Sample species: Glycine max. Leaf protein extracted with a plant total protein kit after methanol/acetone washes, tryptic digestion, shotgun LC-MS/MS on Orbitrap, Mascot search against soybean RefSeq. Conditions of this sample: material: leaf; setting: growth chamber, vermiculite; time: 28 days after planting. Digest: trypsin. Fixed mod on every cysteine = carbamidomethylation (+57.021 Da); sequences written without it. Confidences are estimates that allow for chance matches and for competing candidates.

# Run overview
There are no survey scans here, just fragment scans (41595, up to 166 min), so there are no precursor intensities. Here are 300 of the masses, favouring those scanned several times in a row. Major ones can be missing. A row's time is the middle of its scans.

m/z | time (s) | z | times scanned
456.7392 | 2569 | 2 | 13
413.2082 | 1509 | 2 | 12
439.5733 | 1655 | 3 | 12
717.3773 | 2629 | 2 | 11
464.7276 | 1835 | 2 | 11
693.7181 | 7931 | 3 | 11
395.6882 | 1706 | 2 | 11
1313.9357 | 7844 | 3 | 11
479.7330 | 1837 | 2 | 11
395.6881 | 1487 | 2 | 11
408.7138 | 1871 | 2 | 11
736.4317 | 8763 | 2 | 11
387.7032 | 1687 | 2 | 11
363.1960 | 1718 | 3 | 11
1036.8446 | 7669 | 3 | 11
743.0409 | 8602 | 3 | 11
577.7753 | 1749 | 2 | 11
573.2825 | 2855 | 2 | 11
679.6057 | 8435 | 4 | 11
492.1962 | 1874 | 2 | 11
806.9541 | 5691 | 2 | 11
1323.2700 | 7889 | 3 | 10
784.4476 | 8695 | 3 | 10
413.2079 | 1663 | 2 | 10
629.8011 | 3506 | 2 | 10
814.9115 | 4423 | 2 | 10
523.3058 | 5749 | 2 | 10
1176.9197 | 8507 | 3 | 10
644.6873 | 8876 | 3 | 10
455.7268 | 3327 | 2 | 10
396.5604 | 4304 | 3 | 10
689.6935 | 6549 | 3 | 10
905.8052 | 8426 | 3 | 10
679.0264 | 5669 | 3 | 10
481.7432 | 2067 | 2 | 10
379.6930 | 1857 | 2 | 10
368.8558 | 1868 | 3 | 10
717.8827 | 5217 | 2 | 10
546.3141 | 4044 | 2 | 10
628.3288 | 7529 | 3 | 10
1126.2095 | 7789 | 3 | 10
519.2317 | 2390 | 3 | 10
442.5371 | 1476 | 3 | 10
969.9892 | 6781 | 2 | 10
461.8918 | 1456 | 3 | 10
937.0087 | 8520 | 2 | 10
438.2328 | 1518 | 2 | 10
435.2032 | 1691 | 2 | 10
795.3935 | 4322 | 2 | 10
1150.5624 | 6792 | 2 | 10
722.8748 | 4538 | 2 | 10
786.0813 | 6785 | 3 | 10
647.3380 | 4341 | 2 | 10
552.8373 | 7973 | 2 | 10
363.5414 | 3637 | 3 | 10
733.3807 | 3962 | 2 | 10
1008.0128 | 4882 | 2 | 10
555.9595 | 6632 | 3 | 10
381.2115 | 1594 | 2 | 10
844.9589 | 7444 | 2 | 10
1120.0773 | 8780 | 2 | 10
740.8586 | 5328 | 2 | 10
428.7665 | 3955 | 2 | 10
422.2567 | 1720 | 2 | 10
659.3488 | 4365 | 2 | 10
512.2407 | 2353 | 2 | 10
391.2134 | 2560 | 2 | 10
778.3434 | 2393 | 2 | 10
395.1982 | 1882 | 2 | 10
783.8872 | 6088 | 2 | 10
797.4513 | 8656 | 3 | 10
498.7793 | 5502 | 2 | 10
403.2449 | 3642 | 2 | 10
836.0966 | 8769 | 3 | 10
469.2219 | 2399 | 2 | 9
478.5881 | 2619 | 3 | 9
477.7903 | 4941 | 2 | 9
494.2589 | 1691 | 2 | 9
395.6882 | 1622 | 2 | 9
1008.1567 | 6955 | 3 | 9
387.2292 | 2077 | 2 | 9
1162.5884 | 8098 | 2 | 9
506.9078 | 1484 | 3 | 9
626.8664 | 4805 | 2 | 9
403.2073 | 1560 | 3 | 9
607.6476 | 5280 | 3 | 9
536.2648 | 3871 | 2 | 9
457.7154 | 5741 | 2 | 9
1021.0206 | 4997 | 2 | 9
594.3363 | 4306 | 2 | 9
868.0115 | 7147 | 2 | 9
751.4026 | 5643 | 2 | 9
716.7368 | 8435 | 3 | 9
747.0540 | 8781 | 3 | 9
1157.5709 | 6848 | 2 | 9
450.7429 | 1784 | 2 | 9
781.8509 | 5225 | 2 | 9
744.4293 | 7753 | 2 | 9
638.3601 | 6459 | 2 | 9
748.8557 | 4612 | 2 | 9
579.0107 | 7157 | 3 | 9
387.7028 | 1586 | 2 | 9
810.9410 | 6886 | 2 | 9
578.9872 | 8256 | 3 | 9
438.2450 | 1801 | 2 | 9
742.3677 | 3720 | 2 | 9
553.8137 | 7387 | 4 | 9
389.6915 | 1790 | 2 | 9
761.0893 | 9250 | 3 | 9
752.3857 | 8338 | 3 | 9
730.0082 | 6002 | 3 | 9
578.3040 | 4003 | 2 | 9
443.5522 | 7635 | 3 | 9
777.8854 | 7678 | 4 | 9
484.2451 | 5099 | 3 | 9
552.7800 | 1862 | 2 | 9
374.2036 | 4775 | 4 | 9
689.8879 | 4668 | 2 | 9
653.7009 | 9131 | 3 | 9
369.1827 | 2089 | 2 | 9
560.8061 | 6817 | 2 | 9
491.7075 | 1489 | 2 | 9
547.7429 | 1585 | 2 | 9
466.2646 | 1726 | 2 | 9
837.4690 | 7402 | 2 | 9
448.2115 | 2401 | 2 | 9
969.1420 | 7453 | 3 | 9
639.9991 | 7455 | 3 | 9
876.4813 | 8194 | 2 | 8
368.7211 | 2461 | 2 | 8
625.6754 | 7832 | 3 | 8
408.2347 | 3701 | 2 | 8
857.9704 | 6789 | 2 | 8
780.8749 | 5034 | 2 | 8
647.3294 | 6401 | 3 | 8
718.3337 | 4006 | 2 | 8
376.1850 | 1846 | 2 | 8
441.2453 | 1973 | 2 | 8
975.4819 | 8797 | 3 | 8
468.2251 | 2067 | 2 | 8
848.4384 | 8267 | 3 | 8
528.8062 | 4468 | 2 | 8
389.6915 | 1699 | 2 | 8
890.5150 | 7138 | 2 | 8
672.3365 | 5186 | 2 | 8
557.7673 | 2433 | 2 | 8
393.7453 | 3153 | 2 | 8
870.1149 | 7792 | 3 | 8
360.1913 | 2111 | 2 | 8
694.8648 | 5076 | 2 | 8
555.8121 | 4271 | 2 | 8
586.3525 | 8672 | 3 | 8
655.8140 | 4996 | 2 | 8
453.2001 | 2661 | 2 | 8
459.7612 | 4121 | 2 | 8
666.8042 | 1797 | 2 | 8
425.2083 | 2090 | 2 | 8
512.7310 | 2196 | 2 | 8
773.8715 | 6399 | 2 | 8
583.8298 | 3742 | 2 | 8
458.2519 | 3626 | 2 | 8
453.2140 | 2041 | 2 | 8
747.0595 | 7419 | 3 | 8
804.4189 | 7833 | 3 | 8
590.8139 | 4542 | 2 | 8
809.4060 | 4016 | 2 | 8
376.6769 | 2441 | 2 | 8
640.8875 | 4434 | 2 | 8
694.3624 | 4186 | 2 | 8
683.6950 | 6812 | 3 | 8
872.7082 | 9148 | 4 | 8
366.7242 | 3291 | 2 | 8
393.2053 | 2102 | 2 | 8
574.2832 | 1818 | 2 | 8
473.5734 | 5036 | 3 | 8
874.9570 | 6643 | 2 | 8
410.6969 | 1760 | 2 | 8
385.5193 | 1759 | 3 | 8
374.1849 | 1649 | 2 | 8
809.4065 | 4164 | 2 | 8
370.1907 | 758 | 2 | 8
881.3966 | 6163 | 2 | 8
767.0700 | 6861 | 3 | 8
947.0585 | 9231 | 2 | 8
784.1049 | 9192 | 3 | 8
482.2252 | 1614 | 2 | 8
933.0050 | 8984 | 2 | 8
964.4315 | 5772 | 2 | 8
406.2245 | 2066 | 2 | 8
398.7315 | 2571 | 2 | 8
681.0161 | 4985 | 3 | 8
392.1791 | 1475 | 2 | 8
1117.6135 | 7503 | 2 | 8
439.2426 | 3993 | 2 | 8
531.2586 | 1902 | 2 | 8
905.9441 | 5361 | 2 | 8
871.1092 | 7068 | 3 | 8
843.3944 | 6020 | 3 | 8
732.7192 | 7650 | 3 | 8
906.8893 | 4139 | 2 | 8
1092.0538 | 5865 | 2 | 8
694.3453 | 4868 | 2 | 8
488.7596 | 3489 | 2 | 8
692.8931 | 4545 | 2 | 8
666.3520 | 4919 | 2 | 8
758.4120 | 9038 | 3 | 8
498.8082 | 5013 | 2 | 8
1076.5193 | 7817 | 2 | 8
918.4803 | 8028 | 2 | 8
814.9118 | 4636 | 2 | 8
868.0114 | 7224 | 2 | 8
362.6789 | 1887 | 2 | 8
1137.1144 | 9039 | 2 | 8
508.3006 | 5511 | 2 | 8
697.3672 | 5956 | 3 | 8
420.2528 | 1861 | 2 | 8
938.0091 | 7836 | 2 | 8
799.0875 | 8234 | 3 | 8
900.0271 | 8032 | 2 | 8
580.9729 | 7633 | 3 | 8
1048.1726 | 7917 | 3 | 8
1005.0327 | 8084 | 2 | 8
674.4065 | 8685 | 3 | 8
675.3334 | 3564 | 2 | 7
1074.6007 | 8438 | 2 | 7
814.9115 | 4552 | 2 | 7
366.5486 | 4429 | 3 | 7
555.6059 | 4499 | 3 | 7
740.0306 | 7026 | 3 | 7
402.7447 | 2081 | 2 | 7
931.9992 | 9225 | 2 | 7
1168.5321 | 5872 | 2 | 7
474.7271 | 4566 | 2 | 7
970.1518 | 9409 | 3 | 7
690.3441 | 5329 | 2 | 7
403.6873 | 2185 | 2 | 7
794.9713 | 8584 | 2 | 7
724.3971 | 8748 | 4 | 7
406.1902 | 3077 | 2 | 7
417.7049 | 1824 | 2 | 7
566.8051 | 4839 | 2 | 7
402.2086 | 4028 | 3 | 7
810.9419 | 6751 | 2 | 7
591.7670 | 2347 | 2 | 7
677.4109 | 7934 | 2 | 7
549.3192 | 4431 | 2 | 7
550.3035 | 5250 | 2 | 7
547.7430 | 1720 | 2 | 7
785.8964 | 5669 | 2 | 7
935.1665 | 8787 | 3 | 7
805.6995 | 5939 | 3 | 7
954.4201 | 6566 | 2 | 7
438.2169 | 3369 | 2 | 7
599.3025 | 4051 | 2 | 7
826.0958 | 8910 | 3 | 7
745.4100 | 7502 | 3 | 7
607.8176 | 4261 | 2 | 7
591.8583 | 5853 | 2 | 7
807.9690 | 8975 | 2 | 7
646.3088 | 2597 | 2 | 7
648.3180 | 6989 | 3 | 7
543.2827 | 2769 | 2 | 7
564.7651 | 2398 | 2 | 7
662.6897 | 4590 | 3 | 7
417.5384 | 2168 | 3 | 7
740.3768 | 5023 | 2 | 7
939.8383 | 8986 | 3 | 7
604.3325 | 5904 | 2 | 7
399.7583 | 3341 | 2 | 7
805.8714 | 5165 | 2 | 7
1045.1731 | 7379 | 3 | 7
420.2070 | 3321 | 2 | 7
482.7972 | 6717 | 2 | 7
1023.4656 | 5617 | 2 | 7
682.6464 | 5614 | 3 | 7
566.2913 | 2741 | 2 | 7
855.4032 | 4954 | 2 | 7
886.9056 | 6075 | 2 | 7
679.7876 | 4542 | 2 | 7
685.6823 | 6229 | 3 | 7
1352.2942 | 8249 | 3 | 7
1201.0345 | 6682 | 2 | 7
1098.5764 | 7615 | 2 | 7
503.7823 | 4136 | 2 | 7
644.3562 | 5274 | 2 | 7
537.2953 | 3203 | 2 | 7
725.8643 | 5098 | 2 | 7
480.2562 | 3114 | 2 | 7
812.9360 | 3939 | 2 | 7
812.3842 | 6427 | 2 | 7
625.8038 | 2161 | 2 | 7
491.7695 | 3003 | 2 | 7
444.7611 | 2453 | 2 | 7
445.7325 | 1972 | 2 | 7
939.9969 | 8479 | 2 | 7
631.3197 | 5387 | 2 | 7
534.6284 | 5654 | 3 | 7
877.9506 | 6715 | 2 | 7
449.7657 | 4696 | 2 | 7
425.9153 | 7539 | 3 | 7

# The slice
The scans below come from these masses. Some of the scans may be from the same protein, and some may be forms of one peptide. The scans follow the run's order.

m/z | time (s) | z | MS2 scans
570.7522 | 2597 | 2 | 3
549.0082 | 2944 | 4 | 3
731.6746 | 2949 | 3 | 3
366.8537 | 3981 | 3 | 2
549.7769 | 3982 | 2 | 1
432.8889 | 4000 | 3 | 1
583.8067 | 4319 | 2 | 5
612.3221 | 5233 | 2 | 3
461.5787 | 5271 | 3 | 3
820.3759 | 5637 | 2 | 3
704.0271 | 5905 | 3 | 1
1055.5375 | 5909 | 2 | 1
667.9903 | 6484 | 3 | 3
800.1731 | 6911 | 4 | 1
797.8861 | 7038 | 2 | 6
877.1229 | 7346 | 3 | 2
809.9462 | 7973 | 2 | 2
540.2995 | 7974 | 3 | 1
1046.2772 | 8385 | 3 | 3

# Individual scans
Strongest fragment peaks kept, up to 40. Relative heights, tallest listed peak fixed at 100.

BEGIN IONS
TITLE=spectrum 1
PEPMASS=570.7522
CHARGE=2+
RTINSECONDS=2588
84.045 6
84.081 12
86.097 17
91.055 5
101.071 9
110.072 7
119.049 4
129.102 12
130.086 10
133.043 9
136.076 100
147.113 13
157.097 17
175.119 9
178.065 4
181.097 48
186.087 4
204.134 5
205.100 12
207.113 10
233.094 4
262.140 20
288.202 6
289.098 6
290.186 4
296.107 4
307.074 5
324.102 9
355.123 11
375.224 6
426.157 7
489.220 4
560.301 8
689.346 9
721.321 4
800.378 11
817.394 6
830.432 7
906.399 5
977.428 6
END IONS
Labelled peaks:
- imm(Y), 136.076
- y2, 262.140
- imm(L/I), 86.097
- y1, 147.113
- imm(K-17), 84.081
- y1-18, 129.102
- y7-17, 800.378
- y1-17, 130.086
- y6, 689.346
- imm(Q), 101.071
- imm(C(cam)), 133.043
- b2, 324.102
- y5, 560.301
- y3, 375.224
- y7, 817.394
- int(CQ), 289.098
- y8, 977.428
- imm(E-18), 84.045
- a2, 296.107
- int(NA), 186.087
- y8^2, 489.220
Candidate: YCQENALDK
Probability correct: 99%

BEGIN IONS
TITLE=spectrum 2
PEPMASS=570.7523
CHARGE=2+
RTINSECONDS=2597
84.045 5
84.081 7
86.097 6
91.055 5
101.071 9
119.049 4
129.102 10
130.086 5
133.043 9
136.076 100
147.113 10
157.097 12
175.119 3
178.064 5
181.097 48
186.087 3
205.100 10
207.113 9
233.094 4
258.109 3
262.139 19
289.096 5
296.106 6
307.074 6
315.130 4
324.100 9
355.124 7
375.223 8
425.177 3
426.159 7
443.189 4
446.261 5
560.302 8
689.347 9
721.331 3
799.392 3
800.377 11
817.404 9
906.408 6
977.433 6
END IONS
Same precursor as scan 1 and at about the same time. The peaks in common include scan 1's b2, y1, y2, y3, y5, y6, y7 and y8.
Labelled peaks:
- imm(Y), 136.076
- y2, 262.139
- y7-17, 800.377
- y1, 147.113
- y1-18, 129.102
- y6, 689.347
- y7, 817.404
- imm(C(cam)), 133.043
- b2, 324.100
- imm(Q), 101.071
- y3, 375.223
- y5, 560.302
- imm(K-17), 84.081
- imm(L/I), 86.097
- y8, 977.433
- a2, 296.106
- y4, 446.261
- y1-17, 130.086
- imm(E-18), 84.045
- int(CQ), 289.096
- int(QENA), 443.189
- int(ENA), 315.130
- int(NA), 186.087
- int(QE), 258.109
- y7-18, 799.392
Candidate: YCQENALDK
Probability correct: 99%

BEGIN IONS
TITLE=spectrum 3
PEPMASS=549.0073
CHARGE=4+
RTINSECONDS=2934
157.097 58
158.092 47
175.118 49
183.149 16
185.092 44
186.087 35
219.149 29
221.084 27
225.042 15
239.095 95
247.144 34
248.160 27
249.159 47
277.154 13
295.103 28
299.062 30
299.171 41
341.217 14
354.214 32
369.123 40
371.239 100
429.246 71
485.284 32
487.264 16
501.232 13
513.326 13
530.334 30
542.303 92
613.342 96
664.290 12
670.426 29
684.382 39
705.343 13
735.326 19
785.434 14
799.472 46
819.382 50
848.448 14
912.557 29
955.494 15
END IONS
Labelled peaks:
- y3, 371.239
- y6, 613.342
- y5, 542.303
- a2, 157.097
- y1, 175.118
- y1-17, 158.092
- b2, 185.092
- y7, 684.382
- y4, 485.284
- y3-17, 354.214
- y8, 785.434
Candidate: SPIDTTGHGSHCASTAAGNPVR
Probability correct: 90%

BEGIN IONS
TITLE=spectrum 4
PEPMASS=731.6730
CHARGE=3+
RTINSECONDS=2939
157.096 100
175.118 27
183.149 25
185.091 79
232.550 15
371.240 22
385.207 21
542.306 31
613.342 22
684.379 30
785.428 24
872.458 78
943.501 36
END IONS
Same neutral mass as scan 3, in a different charge state and at about the same time. Recurring here: that scan's b2, y1, y3, y5, y6, y7 and y8.
Labelled peaks:
- a2, 157.096
- b2, 185.091
- y9, 872.458
- y10, 943.501
- y5, 542.306
- y7, 684.379
- y1, 175.118
- y8, 785.428
- y6, 613.342
- y3, 371.240
Candidate: SPIDTTGHGSHCASTAAGNPVR
Probability correct: 90%

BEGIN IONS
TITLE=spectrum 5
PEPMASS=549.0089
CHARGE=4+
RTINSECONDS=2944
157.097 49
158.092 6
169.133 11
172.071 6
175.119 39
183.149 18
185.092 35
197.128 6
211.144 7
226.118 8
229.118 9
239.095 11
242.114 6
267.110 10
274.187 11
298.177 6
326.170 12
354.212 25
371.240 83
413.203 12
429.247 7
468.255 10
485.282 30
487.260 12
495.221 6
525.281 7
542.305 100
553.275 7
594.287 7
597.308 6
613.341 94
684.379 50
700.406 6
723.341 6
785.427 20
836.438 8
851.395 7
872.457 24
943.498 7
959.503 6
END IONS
Same precursor as scan 3 and at about the same time. Shared peaks include that scan's b2, y1, y3, y4, y5, y6, y7 and y8.
Labelled peaks:
- y5, 542.305
- y6, 613.341
- y3, 371.240
- y7, 684.379
- a2, 157.097
- y1, 175.119
- b2, 185.092
- y4, 485.282
- y3-17, 354.212
- y9, 872.457
- y8, 785.427
- int(PI-28), 183.149
- int(PID), 326.170
- b4, 413.203
- int(PV-28), 169.133
- y2, 274.187
- y4-17, 468.255
- int(ID), 229.118
- y10, 943.498
- int(PI), 211.144
- y5-17, 525.281
- int(PV), 197.128
- y1-17, 158.092
- b3, 298.177
- int(GN), 172.071
Candidate: SPIDTTGHGSHCASTAAGNPVR
Probability correct: 99%
Further peaks fit a co-eluting peptide: HEDIVEQVK (2+, m/z 548.79): b2 267.110, b4 495.221, b5 594.287, b7 851.395, y8 959.503

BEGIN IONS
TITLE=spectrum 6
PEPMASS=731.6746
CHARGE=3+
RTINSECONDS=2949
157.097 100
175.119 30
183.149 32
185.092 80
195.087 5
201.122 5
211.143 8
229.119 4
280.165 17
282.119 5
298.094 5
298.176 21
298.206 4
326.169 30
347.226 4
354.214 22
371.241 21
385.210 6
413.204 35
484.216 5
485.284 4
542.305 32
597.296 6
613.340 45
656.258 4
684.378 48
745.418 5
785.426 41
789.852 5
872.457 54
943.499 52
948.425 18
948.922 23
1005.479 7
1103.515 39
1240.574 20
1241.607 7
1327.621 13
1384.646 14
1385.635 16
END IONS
Same neutral mass as scan 3, in a different charge state and at about the same time. The peaks in common include that scan's b2, y1, y3, y4, y5, y6, y7 and y8.
Labelled peaks:
- a2, 157.097
- b2, 185.092
- y9, 872.457
- y10, 943.499
- y7, 684.378
- y6, 613.340
- y8, 785.426
- y11, 1103.515
- b4, 413.204
- int(PI-28), 183.149
- y5, 542.305
- y1, 175.119
- int(PID), 326.169
- y19^2 isotope, 948.922
- y3-17, 354.214
- b3, 298.176
- y3, 371.241
- y12, 1240.574
- y19^2, 948.425
- b3-18, 280.165
- y14, 1384.646
- y13, 1327.621
- int(PI), 211.143
- a4, 385.210
- int(GH), 195.087
- int(HC), 298.094
- int(ID-28), 201.122
- int(HGS), 282.119
- int(ID), 229.119
- y4, 485.284
Candidate: SPIDTTGHGSHCASTAAGNPVR
Probability correct: 99%

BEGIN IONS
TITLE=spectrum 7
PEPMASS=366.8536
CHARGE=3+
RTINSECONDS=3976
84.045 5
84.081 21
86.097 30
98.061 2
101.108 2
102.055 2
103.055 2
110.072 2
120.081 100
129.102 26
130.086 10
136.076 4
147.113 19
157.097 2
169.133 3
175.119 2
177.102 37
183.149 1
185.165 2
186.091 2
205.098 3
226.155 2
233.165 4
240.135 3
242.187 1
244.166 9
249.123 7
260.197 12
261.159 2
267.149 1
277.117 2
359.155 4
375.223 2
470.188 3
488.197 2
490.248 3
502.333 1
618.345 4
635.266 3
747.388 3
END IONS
Labelled peaks:
- imm(F), 120.081
- a2, 177.102
- imm(L/I), 86.097
- y1-18, 129.102
- imm(K-17), 84.081
- y1, 147.113
- y2, 260.197
- y1-17, 130.086
- int(FE-28), 249.123
- imm(E-18), 84.045
- int(KDD), 359.155
- y5, 618.345
- b2, 205.098
- y6, 747.388
- y4, 490.248
- imm(E), 102.055
- y3, 375.223
- int(FE), 277.117
- imm(K), 101.108
- int(EKDD), 488.197
- y2-18, 242.187
Candidate: GFFEKDDIK
Probability correct: 99%

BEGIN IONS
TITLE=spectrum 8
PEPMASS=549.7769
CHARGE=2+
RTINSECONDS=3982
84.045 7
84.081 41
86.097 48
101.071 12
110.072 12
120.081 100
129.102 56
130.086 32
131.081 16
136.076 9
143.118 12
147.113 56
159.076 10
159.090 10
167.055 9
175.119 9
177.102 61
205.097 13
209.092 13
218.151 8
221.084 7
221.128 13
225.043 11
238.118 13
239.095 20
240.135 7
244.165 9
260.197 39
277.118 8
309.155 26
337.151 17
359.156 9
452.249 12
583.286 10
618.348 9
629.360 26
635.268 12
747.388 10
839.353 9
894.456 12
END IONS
Same neutral mass as scan 7, at another charge and at about the same time. The peaks in common include that scan's b2, y1, y2, y5 and y6.
Labelled peaks:
- imm(F), 120.081
- a2, 177.102
- y1, 147.113
- y1-18, 129.102
- imm(L/I), 86.097
- imm(K-17), 84.081
- y2, 260.197
- y1-17, 130.086
- b2, 205.097
- y7, 894.456
- y6, 747.388
- y5, 618.348
- b7, 839.353
- int(KDD), 359.156
- int(FE), 277.118
- imm(E-18), 84.045
Candidate: GFFEKDDIK
Probability correct: 99%

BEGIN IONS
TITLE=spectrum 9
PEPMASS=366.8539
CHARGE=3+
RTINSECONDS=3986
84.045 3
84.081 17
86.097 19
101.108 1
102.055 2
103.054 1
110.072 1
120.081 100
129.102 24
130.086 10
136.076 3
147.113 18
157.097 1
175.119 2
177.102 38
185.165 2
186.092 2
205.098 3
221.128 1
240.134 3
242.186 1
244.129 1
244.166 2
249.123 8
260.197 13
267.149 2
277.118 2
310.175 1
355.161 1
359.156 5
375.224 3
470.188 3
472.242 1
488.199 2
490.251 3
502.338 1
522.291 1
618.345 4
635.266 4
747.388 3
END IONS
The same neutral mass as scan 8, in a different charge state and at about the same time. Shared peaks include that scan's b2, y1, y2, y5 and y6.
Labelled peaks:
- imm(F), 120.081
- a2, 177.102
- y1-18, 129.102
- imm(L/I), 86.097
- y1, 147.113
- imm(K-17), 84.081
- y2, 260.197
- y1-17, 130.086
- int(FE-28), 249.123
- int(KDD), 359.156
- y5, 618.345
- imm(E-18), 84.045
- b2, 205.098
- y4, 490.251
- y6, 747.388
- y3, 375.224
- int(EKDD), 488.199
- imm(E), 102.055
- int(FE), 277.118
- y2-18, 242.186
- int(KD), 244.129
- y4-18, 472.242
- imm(K), 101.108
Candidate: GFFEKDDIK
Probability correct: 99%

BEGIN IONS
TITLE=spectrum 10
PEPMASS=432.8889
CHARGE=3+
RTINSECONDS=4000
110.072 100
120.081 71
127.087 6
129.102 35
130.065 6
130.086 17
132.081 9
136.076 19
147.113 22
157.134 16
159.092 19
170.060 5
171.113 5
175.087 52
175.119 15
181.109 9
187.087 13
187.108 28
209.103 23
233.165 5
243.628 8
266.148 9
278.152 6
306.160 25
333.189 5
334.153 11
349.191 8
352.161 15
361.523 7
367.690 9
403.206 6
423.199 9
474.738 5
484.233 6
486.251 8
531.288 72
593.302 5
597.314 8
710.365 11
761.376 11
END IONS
Labelled peaks:
- imm(H), 110.072
- imm(F), 120.081
- y1-18, 129.102
- a2, 187.108
- int(HA), 209.103
- y1, 147.113
- y1-17, 130.086
- b3, 352.161
- y7, 761.376
- b3-18, 334.153
- b4, 423.199
- int(HA-28), 181.109
- y4^2, 243.628
- y3, 349.191
- y4, 486.251
- y10^3, 361.523
- y2, 278.152
- b6, 593.302
- b9^2, 474.738
- int(IG), 171.113
Candidate: DVHAIGAFHAMK
Probability correct: 99%

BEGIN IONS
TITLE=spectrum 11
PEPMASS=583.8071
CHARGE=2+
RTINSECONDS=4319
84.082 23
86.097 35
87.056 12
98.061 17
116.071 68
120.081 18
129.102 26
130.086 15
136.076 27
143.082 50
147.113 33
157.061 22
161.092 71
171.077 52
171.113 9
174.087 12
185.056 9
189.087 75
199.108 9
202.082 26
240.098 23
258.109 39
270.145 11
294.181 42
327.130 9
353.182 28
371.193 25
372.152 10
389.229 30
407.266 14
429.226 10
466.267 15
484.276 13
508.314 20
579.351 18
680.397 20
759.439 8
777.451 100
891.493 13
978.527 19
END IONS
Labelled peaks:
- y7, 777.451
- b2, 189.087
- a2, 161.092
- b2-18, 171.077
- y2, 294.181
- b3-18, 258.109
- imm(L/I), 86.097
- y1, 147.113
- y7^2, 389.229
- int(SN), 202.082
- y1-18, 129.102
- int(PTAT), 371.193
- imm(K-17), 84.082
- y4, 508.314
- y6, 680.397
- y9, 978.527
- imm(F), 120.081
- y5, 579.351
- y1-17, 130.086
- y3, 407.266
- int(PTATI), 484.276
- y8, 891.493
- imm(N), 87.056
- int(SN-28), 174.087
- int(PTA), 270.145
- b4-18, 372.152
- int(PT), 199.108
- int(PT-28), 171.113
- y7-18, 759.439
Candidate: STSNPTATIFK
Probability correct: 99%

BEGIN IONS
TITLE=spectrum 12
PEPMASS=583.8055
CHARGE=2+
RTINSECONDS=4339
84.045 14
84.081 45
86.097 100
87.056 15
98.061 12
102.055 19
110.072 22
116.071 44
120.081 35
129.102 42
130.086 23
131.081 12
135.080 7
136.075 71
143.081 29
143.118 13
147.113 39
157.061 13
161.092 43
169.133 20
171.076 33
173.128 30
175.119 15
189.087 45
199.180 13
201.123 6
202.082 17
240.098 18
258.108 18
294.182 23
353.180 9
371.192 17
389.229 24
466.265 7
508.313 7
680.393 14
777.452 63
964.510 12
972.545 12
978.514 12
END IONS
Same precursor as scan 11 and at about the same time. Shared peaks include scan 11's b2, y1, y2, y4, y6, y7 and y7^2.
Labelled peaks:
- imm(L/I), 86.097
- y7, 777.452
- imm(K-17), 84.081
- b2, 189.087
- a2, 161.092
- y1-18, 129.102
- y1, 147.113
- imm(F), 120.081
- b2-18, 171.076
- y7^2, 389.229
- y1-17, 130.086
- y2, 294.182
- b3-18, 258.108
- int(SN), 202.082
- int(PTAT), 371.192
- imm(N), 87.056
- y6, 680.393
- y4, 508.313
Candidate: STSNPTATIFK
Probability correct: 99%

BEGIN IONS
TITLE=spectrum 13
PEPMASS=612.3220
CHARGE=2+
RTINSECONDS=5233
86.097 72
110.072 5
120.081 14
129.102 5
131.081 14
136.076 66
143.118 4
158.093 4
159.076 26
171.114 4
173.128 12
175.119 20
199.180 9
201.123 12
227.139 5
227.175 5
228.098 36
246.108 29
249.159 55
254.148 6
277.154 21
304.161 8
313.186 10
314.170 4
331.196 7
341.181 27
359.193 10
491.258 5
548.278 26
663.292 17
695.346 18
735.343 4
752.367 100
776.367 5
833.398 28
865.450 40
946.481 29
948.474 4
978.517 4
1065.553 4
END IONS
Labelled peaks:
- y8, 752.367
- imm(L/I), 86.097
- y9, 865.450
- b3-18, 228.098
- b3, 246.108
- b4-18, 341.181
- y6, 548.278
- b2, 159.076
- y1, 175.119
- y7, 695.346
- a2, 131.081
- imm(F), 120.081
- int(SL), 201.123
- int(SL-28), 173.128
- b4, 359.193
- int(LL-28), 199.180
- a4, 331.196
- y5, 491.258
- int(LL), 227.175
- y8-17, 735.343
- int(LG-28), 143.118
- int(LG), 171.114
- y1-17, 158.093
Candidate: SASLLGFGSGTAR
Probability correct: 99%

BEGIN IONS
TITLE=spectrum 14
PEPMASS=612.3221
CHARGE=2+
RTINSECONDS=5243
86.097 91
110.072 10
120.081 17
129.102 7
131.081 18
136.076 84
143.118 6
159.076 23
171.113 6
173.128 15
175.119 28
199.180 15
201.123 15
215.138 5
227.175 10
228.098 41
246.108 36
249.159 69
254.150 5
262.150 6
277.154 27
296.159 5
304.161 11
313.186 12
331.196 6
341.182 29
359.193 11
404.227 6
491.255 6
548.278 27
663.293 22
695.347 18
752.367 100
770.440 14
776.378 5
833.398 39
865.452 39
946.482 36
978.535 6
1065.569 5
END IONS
The same precursor as scan 13 and at about the same time. The peaks in common include scan 13's b3, b4, y1, y5, y6, y7, y8 and y9.
Labelled peaks:
- y8, 752.367
- imm(L/I), 86.097
- b3-18, 228.098
- y9, 865.452
- b3, 246.108
- b4-18, 341.182
- y1, 175.119
- y6, 548.278
- b2, 159.076
- a2, 131.081
- y7, 695.347
- imm(F), 120.081
- int(LL-28), 199.180
- int(SL), 201.123
- int(SL-28), 173.128
- b4, 359.193
- int(LL), 227.175
- y4, 404.227
- y10, 978.535
- a4, 331.196
- y5, 491.255
- int(LG-28), 143.118
- int(LG), 171.113
- y11, 1065.569
Candidate: SASLLGFGSGTAR
Probability correct: 99%

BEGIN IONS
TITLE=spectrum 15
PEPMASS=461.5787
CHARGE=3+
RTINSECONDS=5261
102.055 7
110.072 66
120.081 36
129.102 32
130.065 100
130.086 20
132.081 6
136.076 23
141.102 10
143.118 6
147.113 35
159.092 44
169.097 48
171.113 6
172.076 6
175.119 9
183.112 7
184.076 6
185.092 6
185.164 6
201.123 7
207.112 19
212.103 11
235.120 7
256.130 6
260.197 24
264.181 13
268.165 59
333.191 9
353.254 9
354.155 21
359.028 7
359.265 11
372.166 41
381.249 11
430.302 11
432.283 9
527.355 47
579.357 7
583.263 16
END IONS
Labelled peaks:
- imm(H), 110.072
- int(PAV), 268.165
- int(PA), 169.097
- y5, 527.355
- imm(W), 159.092
- b3, 372.166
- imm(F), 120.081
- y1, 147.113
- y1-18, 129.102
- y2, 260.197
- b3-18, 354.155
- y1-17, 130.086
- a2, 207.112
- b5, 583.263
- y5^2, 264.181
- y3, 359.265
- y4, 430.302
- int(PAVI), 381.249
- int(PN), 212.103
- int(PA-28), 141.102
- int(HP), 235.120
- int(AV), 171.113
- int(AV-28), 143.118
- int(SP), 185.092
- int(SPA), 256.130
Candidate: SFHPNWSPAVIK
Probability correct: 99%

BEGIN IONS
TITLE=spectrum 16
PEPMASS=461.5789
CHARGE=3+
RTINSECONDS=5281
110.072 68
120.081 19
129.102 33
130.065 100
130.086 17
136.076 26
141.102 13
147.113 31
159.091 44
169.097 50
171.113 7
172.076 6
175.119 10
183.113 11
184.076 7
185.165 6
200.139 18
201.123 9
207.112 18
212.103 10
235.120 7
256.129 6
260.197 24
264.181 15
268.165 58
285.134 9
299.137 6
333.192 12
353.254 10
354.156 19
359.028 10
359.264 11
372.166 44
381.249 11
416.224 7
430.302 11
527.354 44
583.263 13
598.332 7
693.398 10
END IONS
Same precursor as scan 15 and at about the same time. Shared peaks include scan 15's b3, b5, y1, y2, y3, y4, y5 and y5^2.
Labelled peaks:
- imm(H), 110.072
- int(PAV), 268.165
- int(PA), 169.097
- imm(W), 159.091
- y5, 527.354
- b3, 372.166
- y1-18, 129.102
- y1, 147.113
- y2, 260.197
- b3-18, 354.156
- imm(F), 120.081
- a2, 207.112
- y1-17, 130.086
- y5^2, 264.181
- b5, 583.263
- int(PA-28), 141.102
- y4, 430.302
- y3, 359.264
- int(PAVI), 381.249
- int(PN), 212.103
- int(FH), 285.134
- int(AV), 171.113
- int(HP), 235.120
- int(SPA), 256.129
Candidate: SFHPNWSPAVIK
Probability correct: 99%

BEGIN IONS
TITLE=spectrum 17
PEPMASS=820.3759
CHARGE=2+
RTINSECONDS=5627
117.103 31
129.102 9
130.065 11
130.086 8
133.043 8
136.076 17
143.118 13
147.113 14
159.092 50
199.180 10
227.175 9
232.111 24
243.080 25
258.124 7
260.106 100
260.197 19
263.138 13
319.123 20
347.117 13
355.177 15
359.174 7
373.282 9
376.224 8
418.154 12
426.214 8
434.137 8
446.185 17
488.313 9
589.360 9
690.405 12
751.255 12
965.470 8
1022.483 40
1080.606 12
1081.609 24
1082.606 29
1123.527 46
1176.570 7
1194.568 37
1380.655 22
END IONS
Labelled peaks:
- b2, 260.106
- imm(W), 159.092
- y10, 1123.527
- y9, 1022.483
- y11, 1194.568
- a2, 232.111
- y12, 1380.655
- int(CW-28), 319.123
- y2, 260.197
- b3, 446.185
- y1, 147.113
- int(CW), 347.117
- int(CWA), 418.154
- y6, 690.405
- int(IL-28), 199.180
- y3, 373.282
- y5, 589.360
- y4, 488.313
- int(IL), 227.175
- y1-18, 129.102
- y8, 965.470
- imm(C(cam)), 133.043
- int(TGCD), 434.137
- y1-17, 130.086
- y11-18, 1176.570
- int(WAT), 359.174
- int(WA), 258.124
Candidate: VCWATGCDTTDILK
Probability correct: 99%

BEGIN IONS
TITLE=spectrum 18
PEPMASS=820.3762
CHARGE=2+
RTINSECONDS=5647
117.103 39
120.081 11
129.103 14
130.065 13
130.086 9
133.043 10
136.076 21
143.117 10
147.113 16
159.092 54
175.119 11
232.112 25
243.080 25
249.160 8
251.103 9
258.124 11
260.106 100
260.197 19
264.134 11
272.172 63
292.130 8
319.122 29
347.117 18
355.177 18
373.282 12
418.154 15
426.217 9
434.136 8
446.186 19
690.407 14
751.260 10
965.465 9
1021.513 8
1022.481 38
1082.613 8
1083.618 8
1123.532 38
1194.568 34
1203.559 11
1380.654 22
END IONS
Same precursor as scan 17 and at about the same time. The peaks in common include that scan's y2, y3, y6, y8, y9, y10, y11 and y12.
Labelled peaks:
- b2, 260.106
- imm(W), 159.092
- y10, 1123.532
- y9, 1022.481
- y11, 1194.568
- int(CW-28), 319.122
- a2, 232.112
- y12, 1380.654
- y2, 260.197
- b3, 446.186
- int(CW), 347.117
- y1, 147.113
- int(CWA), 418.154
- y6, 690.407
- y1-18, 129.103
- y3, 373.282
- int(WA), 258.124
- imm(C(cam)), 133.043
- y1-17, 130.086
- y8, 965.465
- int(TGCD), 434.136
Candidate: VCWATGCDTTDILK
Probability correct: 99%

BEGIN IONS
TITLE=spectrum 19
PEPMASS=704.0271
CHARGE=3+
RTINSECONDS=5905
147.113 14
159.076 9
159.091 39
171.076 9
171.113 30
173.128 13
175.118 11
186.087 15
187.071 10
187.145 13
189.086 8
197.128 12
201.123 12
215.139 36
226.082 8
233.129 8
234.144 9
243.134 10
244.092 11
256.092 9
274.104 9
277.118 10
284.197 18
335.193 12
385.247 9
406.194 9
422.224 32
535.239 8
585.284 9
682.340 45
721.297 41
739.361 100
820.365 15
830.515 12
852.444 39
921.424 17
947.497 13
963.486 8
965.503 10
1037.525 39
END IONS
Labelled peaks:
- y7, 739.361
- y6, 682.340
- y8, 852.444
- y10, 1037.525
- int(LT), 215.139
- y4, 422.224
- b2, 171.113
- b3, 284.197
- int(GQ), 186.087
- y1, 147.113
- int(LT-28), 187.145
- int(LT-18), 197.128
- y3, 335.193
- int(AD), 187.071
- int(SAD-18), 256.092
- y2, 234.144
- y5, 585.284
- int(SA), 159.076
- int(TS-18), 171.076
- b4, 385.247
- int(SAD), 274.104
- int(TS), 189.086
- y9-17, 963.486
Candidate: GILTSTSADNLGQLGPYSTSK
Probability correct: 99%
Further peaks fit a co-eluting peptide: ELLGAGHSVTILTVGEEGSDK (3+, m/z 704.70): b2 243.134, y4 406.194, y5 535.239, y7 721.297, y8 820.365, b10 965.503

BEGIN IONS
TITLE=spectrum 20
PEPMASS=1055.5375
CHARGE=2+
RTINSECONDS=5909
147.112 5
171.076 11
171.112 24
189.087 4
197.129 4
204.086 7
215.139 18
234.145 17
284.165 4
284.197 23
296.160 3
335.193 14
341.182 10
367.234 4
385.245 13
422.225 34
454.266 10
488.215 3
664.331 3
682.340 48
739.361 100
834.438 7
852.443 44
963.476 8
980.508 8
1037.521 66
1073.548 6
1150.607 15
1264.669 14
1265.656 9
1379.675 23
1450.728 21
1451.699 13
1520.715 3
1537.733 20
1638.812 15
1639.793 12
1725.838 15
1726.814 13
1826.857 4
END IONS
The same neutral mass as scan 19, at another charge and at about the same time. Shared peaks include scan 19's y1, y2, y3, y4, y6, y7, y8 and y10.
Labelled peaks:
- y7, 739.361
- y10, 1037.521
- y6, 682.340
- y8, 852.443
- y4, 422.225
- b2, 171.112
- b3, 284.197
- y13, 1379.675
- y14, 1450.728
- y15, 1537.733
- int(LT), 215.139
- y2, 234.145
- y16, 1638.812
- y11, 1150.607
- y17, 1725.838
- y3, 335.193
- y12, 1264.669
- b4, 385.245
- int(TS-18), 171.076
- b5-18, 454.266
- y9-17, 963.476
- y9, 980.508
- y8-18, 834.438
- b11, 1073.548
- y1, 147.112
- b4-18, 367.234
- int(TS), 189.087
- int(LT-18), 197.129
- y18, 1826.857
- y6-18, 664.331
- y15-17, 1520.715
Candidate: GILTSTSADNLGQLGPYSTSK
Probability correct: 99%

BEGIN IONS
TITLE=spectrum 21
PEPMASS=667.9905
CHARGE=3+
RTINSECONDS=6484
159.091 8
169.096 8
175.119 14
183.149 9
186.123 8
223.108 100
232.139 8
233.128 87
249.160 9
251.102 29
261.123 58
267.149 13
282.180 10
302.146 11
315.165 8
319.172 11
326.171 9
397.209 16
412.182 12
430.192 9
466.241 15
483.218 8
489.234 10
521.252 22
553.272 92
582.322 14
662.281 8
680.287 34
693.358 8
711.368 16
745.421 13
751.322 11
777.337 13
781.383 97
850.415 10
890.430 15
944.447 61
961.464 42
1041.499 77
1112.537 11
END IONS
Labelled peaks:
- a2, 223.108
- y7, 781.383
- y5, 553.272
- int(PY-28), 233.128
- y9, 1041.499
- y8, 944.447
- int(PY), 261.123
- b9, 961.464
- b6, 680.287
- b2, 251.102
- y9^2, 521.252
- int(DPLA), 397.209
- b8, 890.430
- y4, 466.241
- y1, 175.119
- b7, 777.337
- y10, 1112.537
- y3, 319.172
- y3-17, 302.146
- int(PYID), 489.234
- int(PLA), 282.180
- int(EGKD), 430.192
- int(DPL), 326.171
- int(GK), 186.123
- b6-18, 662.281
- int(EGK), 315.165
- int(AP), 169.096
- y2, 232.139
Candidate: SYEGKDPLAPYIDSFSGR
Probability correct: 99%

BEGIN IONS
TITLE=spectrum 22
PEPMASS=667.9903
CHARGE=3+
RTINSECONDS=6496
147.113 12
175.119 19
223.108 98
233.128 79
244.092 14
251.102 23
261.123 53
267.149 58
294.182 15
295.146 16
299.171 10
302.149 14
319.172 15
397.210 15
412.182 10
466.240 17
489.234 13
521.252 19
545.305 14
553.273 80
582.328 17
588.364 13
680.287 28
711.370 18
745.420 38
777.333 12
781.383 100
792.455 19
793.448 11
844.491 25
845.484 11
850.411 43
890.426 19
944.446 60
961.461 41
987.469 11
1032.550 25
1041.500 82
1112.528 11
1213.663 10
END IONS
Same precursor as scan 21 and at about the same time. Shared peaks include that scan's y3, y4, y5, y7, y8, y9, y9^2 and y10.
Labelled peaks:
- y7, 781.383
- a2, 223.108
- y9, 1041.500
- y5, 553.273
- int(PY-28), 233.128
- y8, 944.446
- int(PY), 261.123
- b9, 961.461
- b6, 680.287
- b2, 251.102
- y9^2, 521.252
- y1, 175.119
- b8, 890.426
- y4, 466.240
- int(DPLA), 397.210
- y3, 319.172
- y3-17, 302.149
- int(PYID), 489.234
- b7, 777.333
- y10, 1112.528
Candidate: SYEGKDPLAPYIDSFSGR
Probability correct: 99%

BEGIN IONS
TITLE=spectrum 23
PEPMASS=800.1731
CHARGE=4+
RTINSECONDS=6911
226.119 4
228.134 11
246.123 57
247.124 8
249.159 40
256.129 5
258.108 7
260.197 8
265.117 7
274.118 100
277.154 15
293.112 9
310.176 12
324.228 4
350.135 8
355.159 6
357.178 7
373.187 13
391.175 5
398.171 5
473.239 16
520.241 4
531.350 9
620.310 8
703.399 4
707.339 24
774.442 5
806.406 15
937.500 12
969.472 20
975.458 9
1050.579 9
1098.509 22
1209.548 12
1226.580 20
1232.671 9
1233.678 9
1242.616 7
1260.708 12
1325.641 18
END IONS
Labelled peaks:
- a2, 249.159
- b17^2, 969.472
- b24-17^2, 1325.641
- b2, 277.154
- y9, 937.500
- y12, 1260.708
- y5, 531.350
- y10, 1050.579
- y2, 260.197
- int(YEG), 350.135
- y8, 774.442
- y7, 703.399
- int(PLI), 324.228
Candidate: IYEGVSVNAFDLHNIQHPLIYAGDASIIK
Probability correct: 90%
Further peaks fit a co-eluting peptide: SWVQEYVSFYYK (2+, m/z 799.88): b2 274.118, y2 310.176, b3 373.187, y3 473.239, y4 620.310, y5 707.339, y6 806.406, y8 1098.509, y9 1226.580

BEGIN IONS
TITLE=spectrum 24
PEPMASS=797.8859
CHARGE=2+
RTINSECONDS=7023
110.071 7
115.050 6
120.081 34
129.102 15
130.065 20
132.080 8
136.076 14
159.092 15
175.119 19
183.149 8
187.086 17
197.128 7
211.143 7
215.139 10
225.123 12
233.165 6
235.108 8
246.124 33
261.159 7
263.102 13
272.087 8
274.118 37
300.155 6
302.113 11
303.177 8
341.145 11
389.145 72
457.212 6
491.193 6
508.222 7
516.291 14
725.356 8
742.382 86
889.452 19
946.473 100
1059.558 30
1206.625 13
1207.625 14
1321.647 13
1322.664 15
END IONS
Labelled peaks:
- y8, 946.473
- y6, 742.382
- b3, 389.145
- b2, 274.118
- imm(F), 120.081
- a2, 246.124
- y9, 1059.558
- y1, 175.119
- y7, 889.452
- imm(W), 159.092
- y4, 516.291
- y10 isotope, 1207.625
- y11, 1321.647
- y10, 1206.625
- int(DF), 263.102
- int(PEN), 341.145
- int(WD), 302.113
- int(DF-28), 235.108
- y6-17, 725.356
- y2, 303.177
- int(FL), 261.159
- int(FL-28), 233.165
Candidate: SWDFLGFPENVQR
Probability correct: 99%

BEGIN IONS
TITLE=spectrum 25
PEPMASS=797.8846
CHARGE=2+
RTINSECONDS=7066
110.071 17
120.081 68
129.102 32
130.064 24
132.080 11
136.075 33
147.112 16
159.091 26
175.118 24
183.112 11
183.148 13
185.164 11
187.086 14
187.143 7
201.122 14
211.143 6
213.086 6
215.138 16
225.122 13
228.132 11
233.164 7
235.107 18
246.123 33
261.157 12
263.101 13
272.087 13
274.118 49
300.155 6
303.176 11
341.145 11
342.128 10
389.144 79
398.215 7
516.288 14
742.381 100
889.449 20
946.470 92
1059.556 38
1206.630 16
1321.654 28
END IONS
Same precursor as scan 24. Recurring here: that scan's y2, y4, y6, y7, y8, y9, y10 and y11.
Labelled peaks:
- y6, 742.381
- y8, 946.470
- b3, 389.144
- imm(F), 120.081
- b2, 274.118
- y9, 1059.556
- a2, 246.123
- y11, 1321.654
- imm(W), 159.091
- y1, 175.118
- y7, 889.449
- int(DF-28), 235.107
- y10, 1206.630
- y4, 516.288
- int(DF), 263.101
- int(FL), 261.157
- int(VQ), 228.132
- y2, 303.176
- int(PEN), 341.145
- int(FL-28), 233.164
Candidate: SWDFLGFPENVQR
Probability correct: 99%

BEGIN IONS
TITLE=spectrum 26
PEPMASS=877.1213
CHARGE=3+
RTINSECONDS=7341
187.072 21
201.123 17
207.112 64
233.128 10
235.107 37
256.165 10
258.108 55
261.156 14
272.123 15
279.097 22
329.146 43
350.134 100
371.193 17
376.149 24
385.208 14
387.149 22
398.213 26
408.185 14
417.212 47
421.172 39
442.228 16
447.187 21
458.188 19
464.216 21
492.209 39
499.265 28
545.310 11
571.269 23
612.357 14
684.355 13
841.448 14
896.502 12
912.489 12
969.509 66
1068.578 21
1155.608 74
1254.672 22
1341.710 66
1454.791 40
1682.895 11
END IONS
Labelled peaks:
- b3, 350.134
- y11, 1155.608
- y9, 969.509
- y13, 1341.710
- a2, 207.112
- int(DAA), 258.108
- y14, 1454.791
- b5, 492.209
- b4, 421.172
- b2, 235.107
- y4, 499.265
- y3, 398.213
- int(YD), 279.097
- int(DGVD), 387.149
- y12, 1254.672
- y10, 1068.578
- a5, 464.216
- int(DA), 187.072
- int(LS), 201.123
- int(DAAI), 371.193
- int(DGV), 272.123
- y2, 261.156
- int(GVDI), 385.208
- y7, 841.448
- y8, 912.489
- y16, 1682.895
- int(AAI), 256.165
Candidate: AYDAAIADGVDILSVSVGATQLTHNK
Probability correct: 99%

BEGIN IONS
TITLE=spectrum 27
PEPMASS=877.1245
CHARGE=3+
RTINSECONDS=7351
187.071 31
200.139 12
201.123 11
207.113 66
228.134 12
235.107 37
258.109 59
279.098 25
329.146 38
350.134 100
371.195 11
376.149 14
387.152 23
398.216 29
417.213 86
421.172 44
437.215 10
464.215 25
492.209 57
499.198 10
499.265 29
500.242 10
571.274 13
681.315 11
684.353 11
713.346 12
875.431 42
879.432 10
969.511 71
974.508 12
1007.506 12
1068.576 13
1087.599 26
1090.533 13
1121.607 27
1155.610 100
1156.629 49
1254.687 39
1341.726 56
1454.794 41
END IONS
Same precursor as scan 26 and at about the same time. Recurring here: that scan's y3, y4, y9, y10, y11, y12, y13 and y14.
Labelled peaks:
- b3, 350.134
- y11, 1155.610
- y9, 969.511
- a2, 207.113
- int(DAA), 258.109
- b5, 492.209
- y13, 1341.726
- b4, 421.172
- y14, 1454.794
- y12, 1254.687
- b2, 235.107
- int(DA), 187.071
- y3, 398.216
- y4, 499.265
- a5, 464.215
- int(YD), 279.098
- int(DGVD), 387.152
- y10, 1068.576
- int(VGA), 228.134
- int(LS), 201.123
- int(DAAI), 371.195
Candidate: AYDAAIADGVDILSVSVGATQLTHNK
Probability correct: 90%

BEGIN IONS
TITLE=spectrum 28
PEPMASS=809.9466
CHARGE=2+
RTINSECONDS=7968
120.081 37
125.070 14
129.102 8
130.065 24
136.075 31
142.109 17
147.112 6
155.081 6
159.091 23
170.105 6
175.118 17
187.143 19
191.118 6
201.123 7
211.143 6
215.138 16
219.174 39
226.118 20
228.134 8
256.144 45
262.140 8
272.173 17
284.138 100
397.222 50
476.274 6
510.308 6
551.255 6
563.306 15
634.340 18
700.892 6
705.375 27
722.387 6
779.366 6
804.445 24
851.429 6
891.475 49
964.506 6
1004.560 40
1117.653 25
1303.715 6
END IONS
Labelled peaks:
- int(PWL), 397.222
- y9, 891.475
- y10, 1004.560
- imm(F), 120.081
- y7, 705.375
- y11, 1117.653
- y8, 804.445
- imm(W), 159.091
- y6, 634.340
- y5, 563.306
- y1-18, 129.102
- y2, 262.140
- a2, 191.118
- y13^2, 700.892
- y12, 1303.715
- y4, 476.274
- y1, 147.112
- int(PWLL), 510.308
Candidate: FAPWLLSVAASTIDK
Probability correct: 99%

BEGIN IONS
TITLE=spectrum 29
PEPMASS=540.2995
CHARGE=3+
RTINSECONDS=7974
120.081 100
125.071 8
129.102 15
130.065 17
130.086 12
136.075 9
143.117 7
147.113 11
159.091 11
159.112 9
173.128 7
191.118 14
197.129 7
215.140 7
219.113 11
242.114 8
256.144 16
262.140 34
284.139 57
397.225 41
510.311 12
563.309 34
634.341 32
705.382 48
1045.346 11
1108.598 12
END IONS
Same neutral mass as scan 28, in a different charge state and at about the same time. Shared peaks include that scan's y1, y2, y5, y6 and y7.
Labelled peaks:
- imm(F), 120.081
- int(PW), 284.139
- y7, 705.382
- int(PWL), 397.225
- y2, 262.140
- y5, 563.309
- y6, 634.341
- int(PW-28), 256.144
- y1-18, 129.102
- a2, 191.118
- int(PWLL), 510.311
- y1-17, 130.086
- b2, 219.113
- imm(W), 159.091
- y1, 147.113
- int(TI-18), 197.129
- int(TI), 215.140
Candidate: FAPWLLSVAASTIDK
Probability correct: 90%

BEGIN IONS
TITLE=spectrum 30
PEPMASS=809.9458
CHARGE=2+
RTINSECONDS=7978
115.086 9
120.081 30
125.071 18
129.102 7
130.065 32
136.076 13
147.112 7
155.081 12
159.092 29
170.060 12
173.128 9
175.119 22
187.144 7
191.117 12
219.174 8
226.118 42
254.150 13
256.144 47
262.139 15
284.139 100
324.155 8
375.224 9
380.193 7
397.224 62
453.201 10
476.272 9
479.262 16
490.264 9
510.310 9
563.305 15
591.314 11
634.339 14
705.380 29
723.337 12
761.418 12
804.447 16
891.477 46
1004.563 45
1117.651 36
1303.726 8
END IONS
Same neutral mass as scan 29, in a different charge state and at about the same time. The peaks in common include scan 29's y1, y2, y5, y6 and y7.
Labelled peaks:
- int(PWL), 397.224
- y9, 891.477
- y10, 1004.563
- y11, 1117.651
- imm(F), 120.081
- imm(W), 159.092
- y7, 705.380
- y8, 804.447
- y2, 262.139
- y5, 563.305
- y6, 634.339
- a2, 191.117
- y4, 476.272
- y3, 375.224
- int(PWLL), 510.310
- y12, 1303.726
- y1-18, 129.102
- y1, 147.112
Candidate: FAPWLLSVAASTIDK
Probability correct: 99%

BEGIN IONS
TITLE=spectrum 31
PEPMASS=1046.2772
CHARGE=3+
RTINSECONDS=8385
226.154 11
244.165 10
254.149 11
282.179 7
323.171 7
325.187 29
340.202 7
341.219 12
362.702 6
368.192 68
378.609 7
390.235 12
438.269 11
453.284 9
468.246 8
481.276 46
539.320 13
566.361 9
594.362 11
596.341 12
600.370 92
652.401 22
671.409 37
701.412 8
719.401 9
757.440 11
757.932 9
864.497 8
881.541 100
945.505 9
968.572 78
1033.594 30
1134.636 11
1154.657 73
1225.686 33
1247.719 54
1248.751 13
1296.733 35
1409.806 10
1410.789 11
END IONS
Labelled peaks:
- y9, 881.541
- y6, 600.370
- y10, 968.572
- y11, 1154.657
- int(PGVN), 368.192
- b12, 1247.719
- int(PGVNI), 481.276
- y7, 671.409
- y13, 1296.733
- y12, 1225.686
- int(PNI), 325.187
- b6, 652.401
- b5, 539.320
- y4, 390.235
- int(NIL), 341.219
- int(PGV), 254.149
- int(PNIL), 438.269
- int(PGVNIL), 594.362
- int(KP), 226.154
- y14, 1409.806
- int(PNILK), 566.361
- b14^2, 701.412
- b17^2, 864.497
- int(PDLAA), 468.246
- int(PIA), 282.179
Candidate: ITPNILKPDLAAPGVNILAAWSPIAPISGVK
Probability correct: 90%

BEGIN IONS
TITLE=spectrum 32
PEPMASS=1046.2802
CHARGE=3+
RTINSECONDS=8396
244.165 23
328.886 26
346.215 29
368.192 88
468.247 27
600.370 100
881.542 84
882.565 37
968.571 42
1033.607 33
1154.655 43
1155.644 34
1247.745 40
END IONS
Same precursor as scan 31 and at about the same time. Recurring here: that scan's b12, y6, y9, y10 and y11.
Labelled peaks:
- y6, 600.370
- int(PGVN), 368.192
- y9, 881.542
- y11, 1154.655
- y10, 968.571
- b12, 1247.745
- int(PDLAA), 468.247
Candidate: ITPNILKPDLAAPGVNILAAWSPIAPISGVK
Probability correct: 60%

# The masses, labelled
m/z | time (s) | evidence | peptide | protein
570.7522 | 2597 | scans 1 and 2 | YCQENALDK | Cucumisin (K7M592)
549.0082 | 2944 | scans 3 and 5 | SPIDTTGHGSHCASTAAGNPVR | Cucumisin (K7M592)
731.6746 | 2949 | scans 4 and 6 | SPIDTTGHGSHCASTAAGNPVR | Cucumisin (K7M592)
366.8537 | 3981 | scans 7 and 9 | GFFEKDDIK | Cucumisin (K7M592)
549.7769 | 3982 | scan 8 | GFFEKDDIK | Cucumisin (K7M592)
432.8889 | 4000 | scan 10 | DVHAIGAFHAMK | Cucumisin (K7M592)
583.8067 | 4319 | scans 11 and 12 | STSNPTATIFK | Cucumisin (K7M592)
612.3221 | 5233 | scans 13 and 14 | SASLLGFGSGTAR | Cucumisin (K7M592)
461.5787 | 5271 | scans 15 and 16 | SFHPNWSPAVIK | Cucumisin (K7M592)
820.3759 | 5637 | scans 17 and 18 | VCWATGCDTTDILK | Cucumisin (K7M592)
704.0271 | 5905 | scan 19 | GILTSTSADNLGQLGPYSTSK | Cucumisin (K7M592)
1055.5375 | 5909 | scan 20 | GILTSTSADNLGQLGPYSTSK | Cucumisin (K7M592)
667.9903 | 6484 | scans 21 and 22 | SYEGKDPLAPYIDSFSGR | Cucumisin (K7M592)
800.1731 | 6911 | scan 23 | IYEGVSVNAFDLHNIQHPLIYAGDASIIK | Cucumisin (K7M592)
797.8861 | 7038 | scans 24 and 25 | SWDFLGFPENVQR | Cucumisin (K7M592)
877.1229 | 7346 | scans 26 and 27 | AYDAAIADGVDILSVSVGATQLTHNK | Cucumisin (K7M592)
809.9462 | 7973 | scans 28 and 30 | FAPWLLSVAASTIDK | Cucumisin (K7M592)
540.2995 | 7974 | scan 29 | FAPWLLSVAASTIDK | Cucumisin (K7M592)
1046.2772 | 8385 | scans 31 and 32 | ITPNILKPDLAAPGVNILAAWSPIAPISGVK | Cucumisin (K7M592)

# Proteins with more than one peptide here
- Scans 1, 2, 3, 4, 5, 6, 7, 8, 9, 10, 11, 12, 13, 14, 15, 16, 17, 18, 19, 20, 21, 22, 23, 24, 25, 26, 27, 28, 29, 30 and 31: 15 peptides of Cucumisin (LOC100793805, K7M592). These scans cover residues 110-122, 181-224, 237-276, 280-291, 293-328, 341-369, 377-385, 448-476, 481-511 and 541-552 of its 737 residues. Scan 32 may belong here too.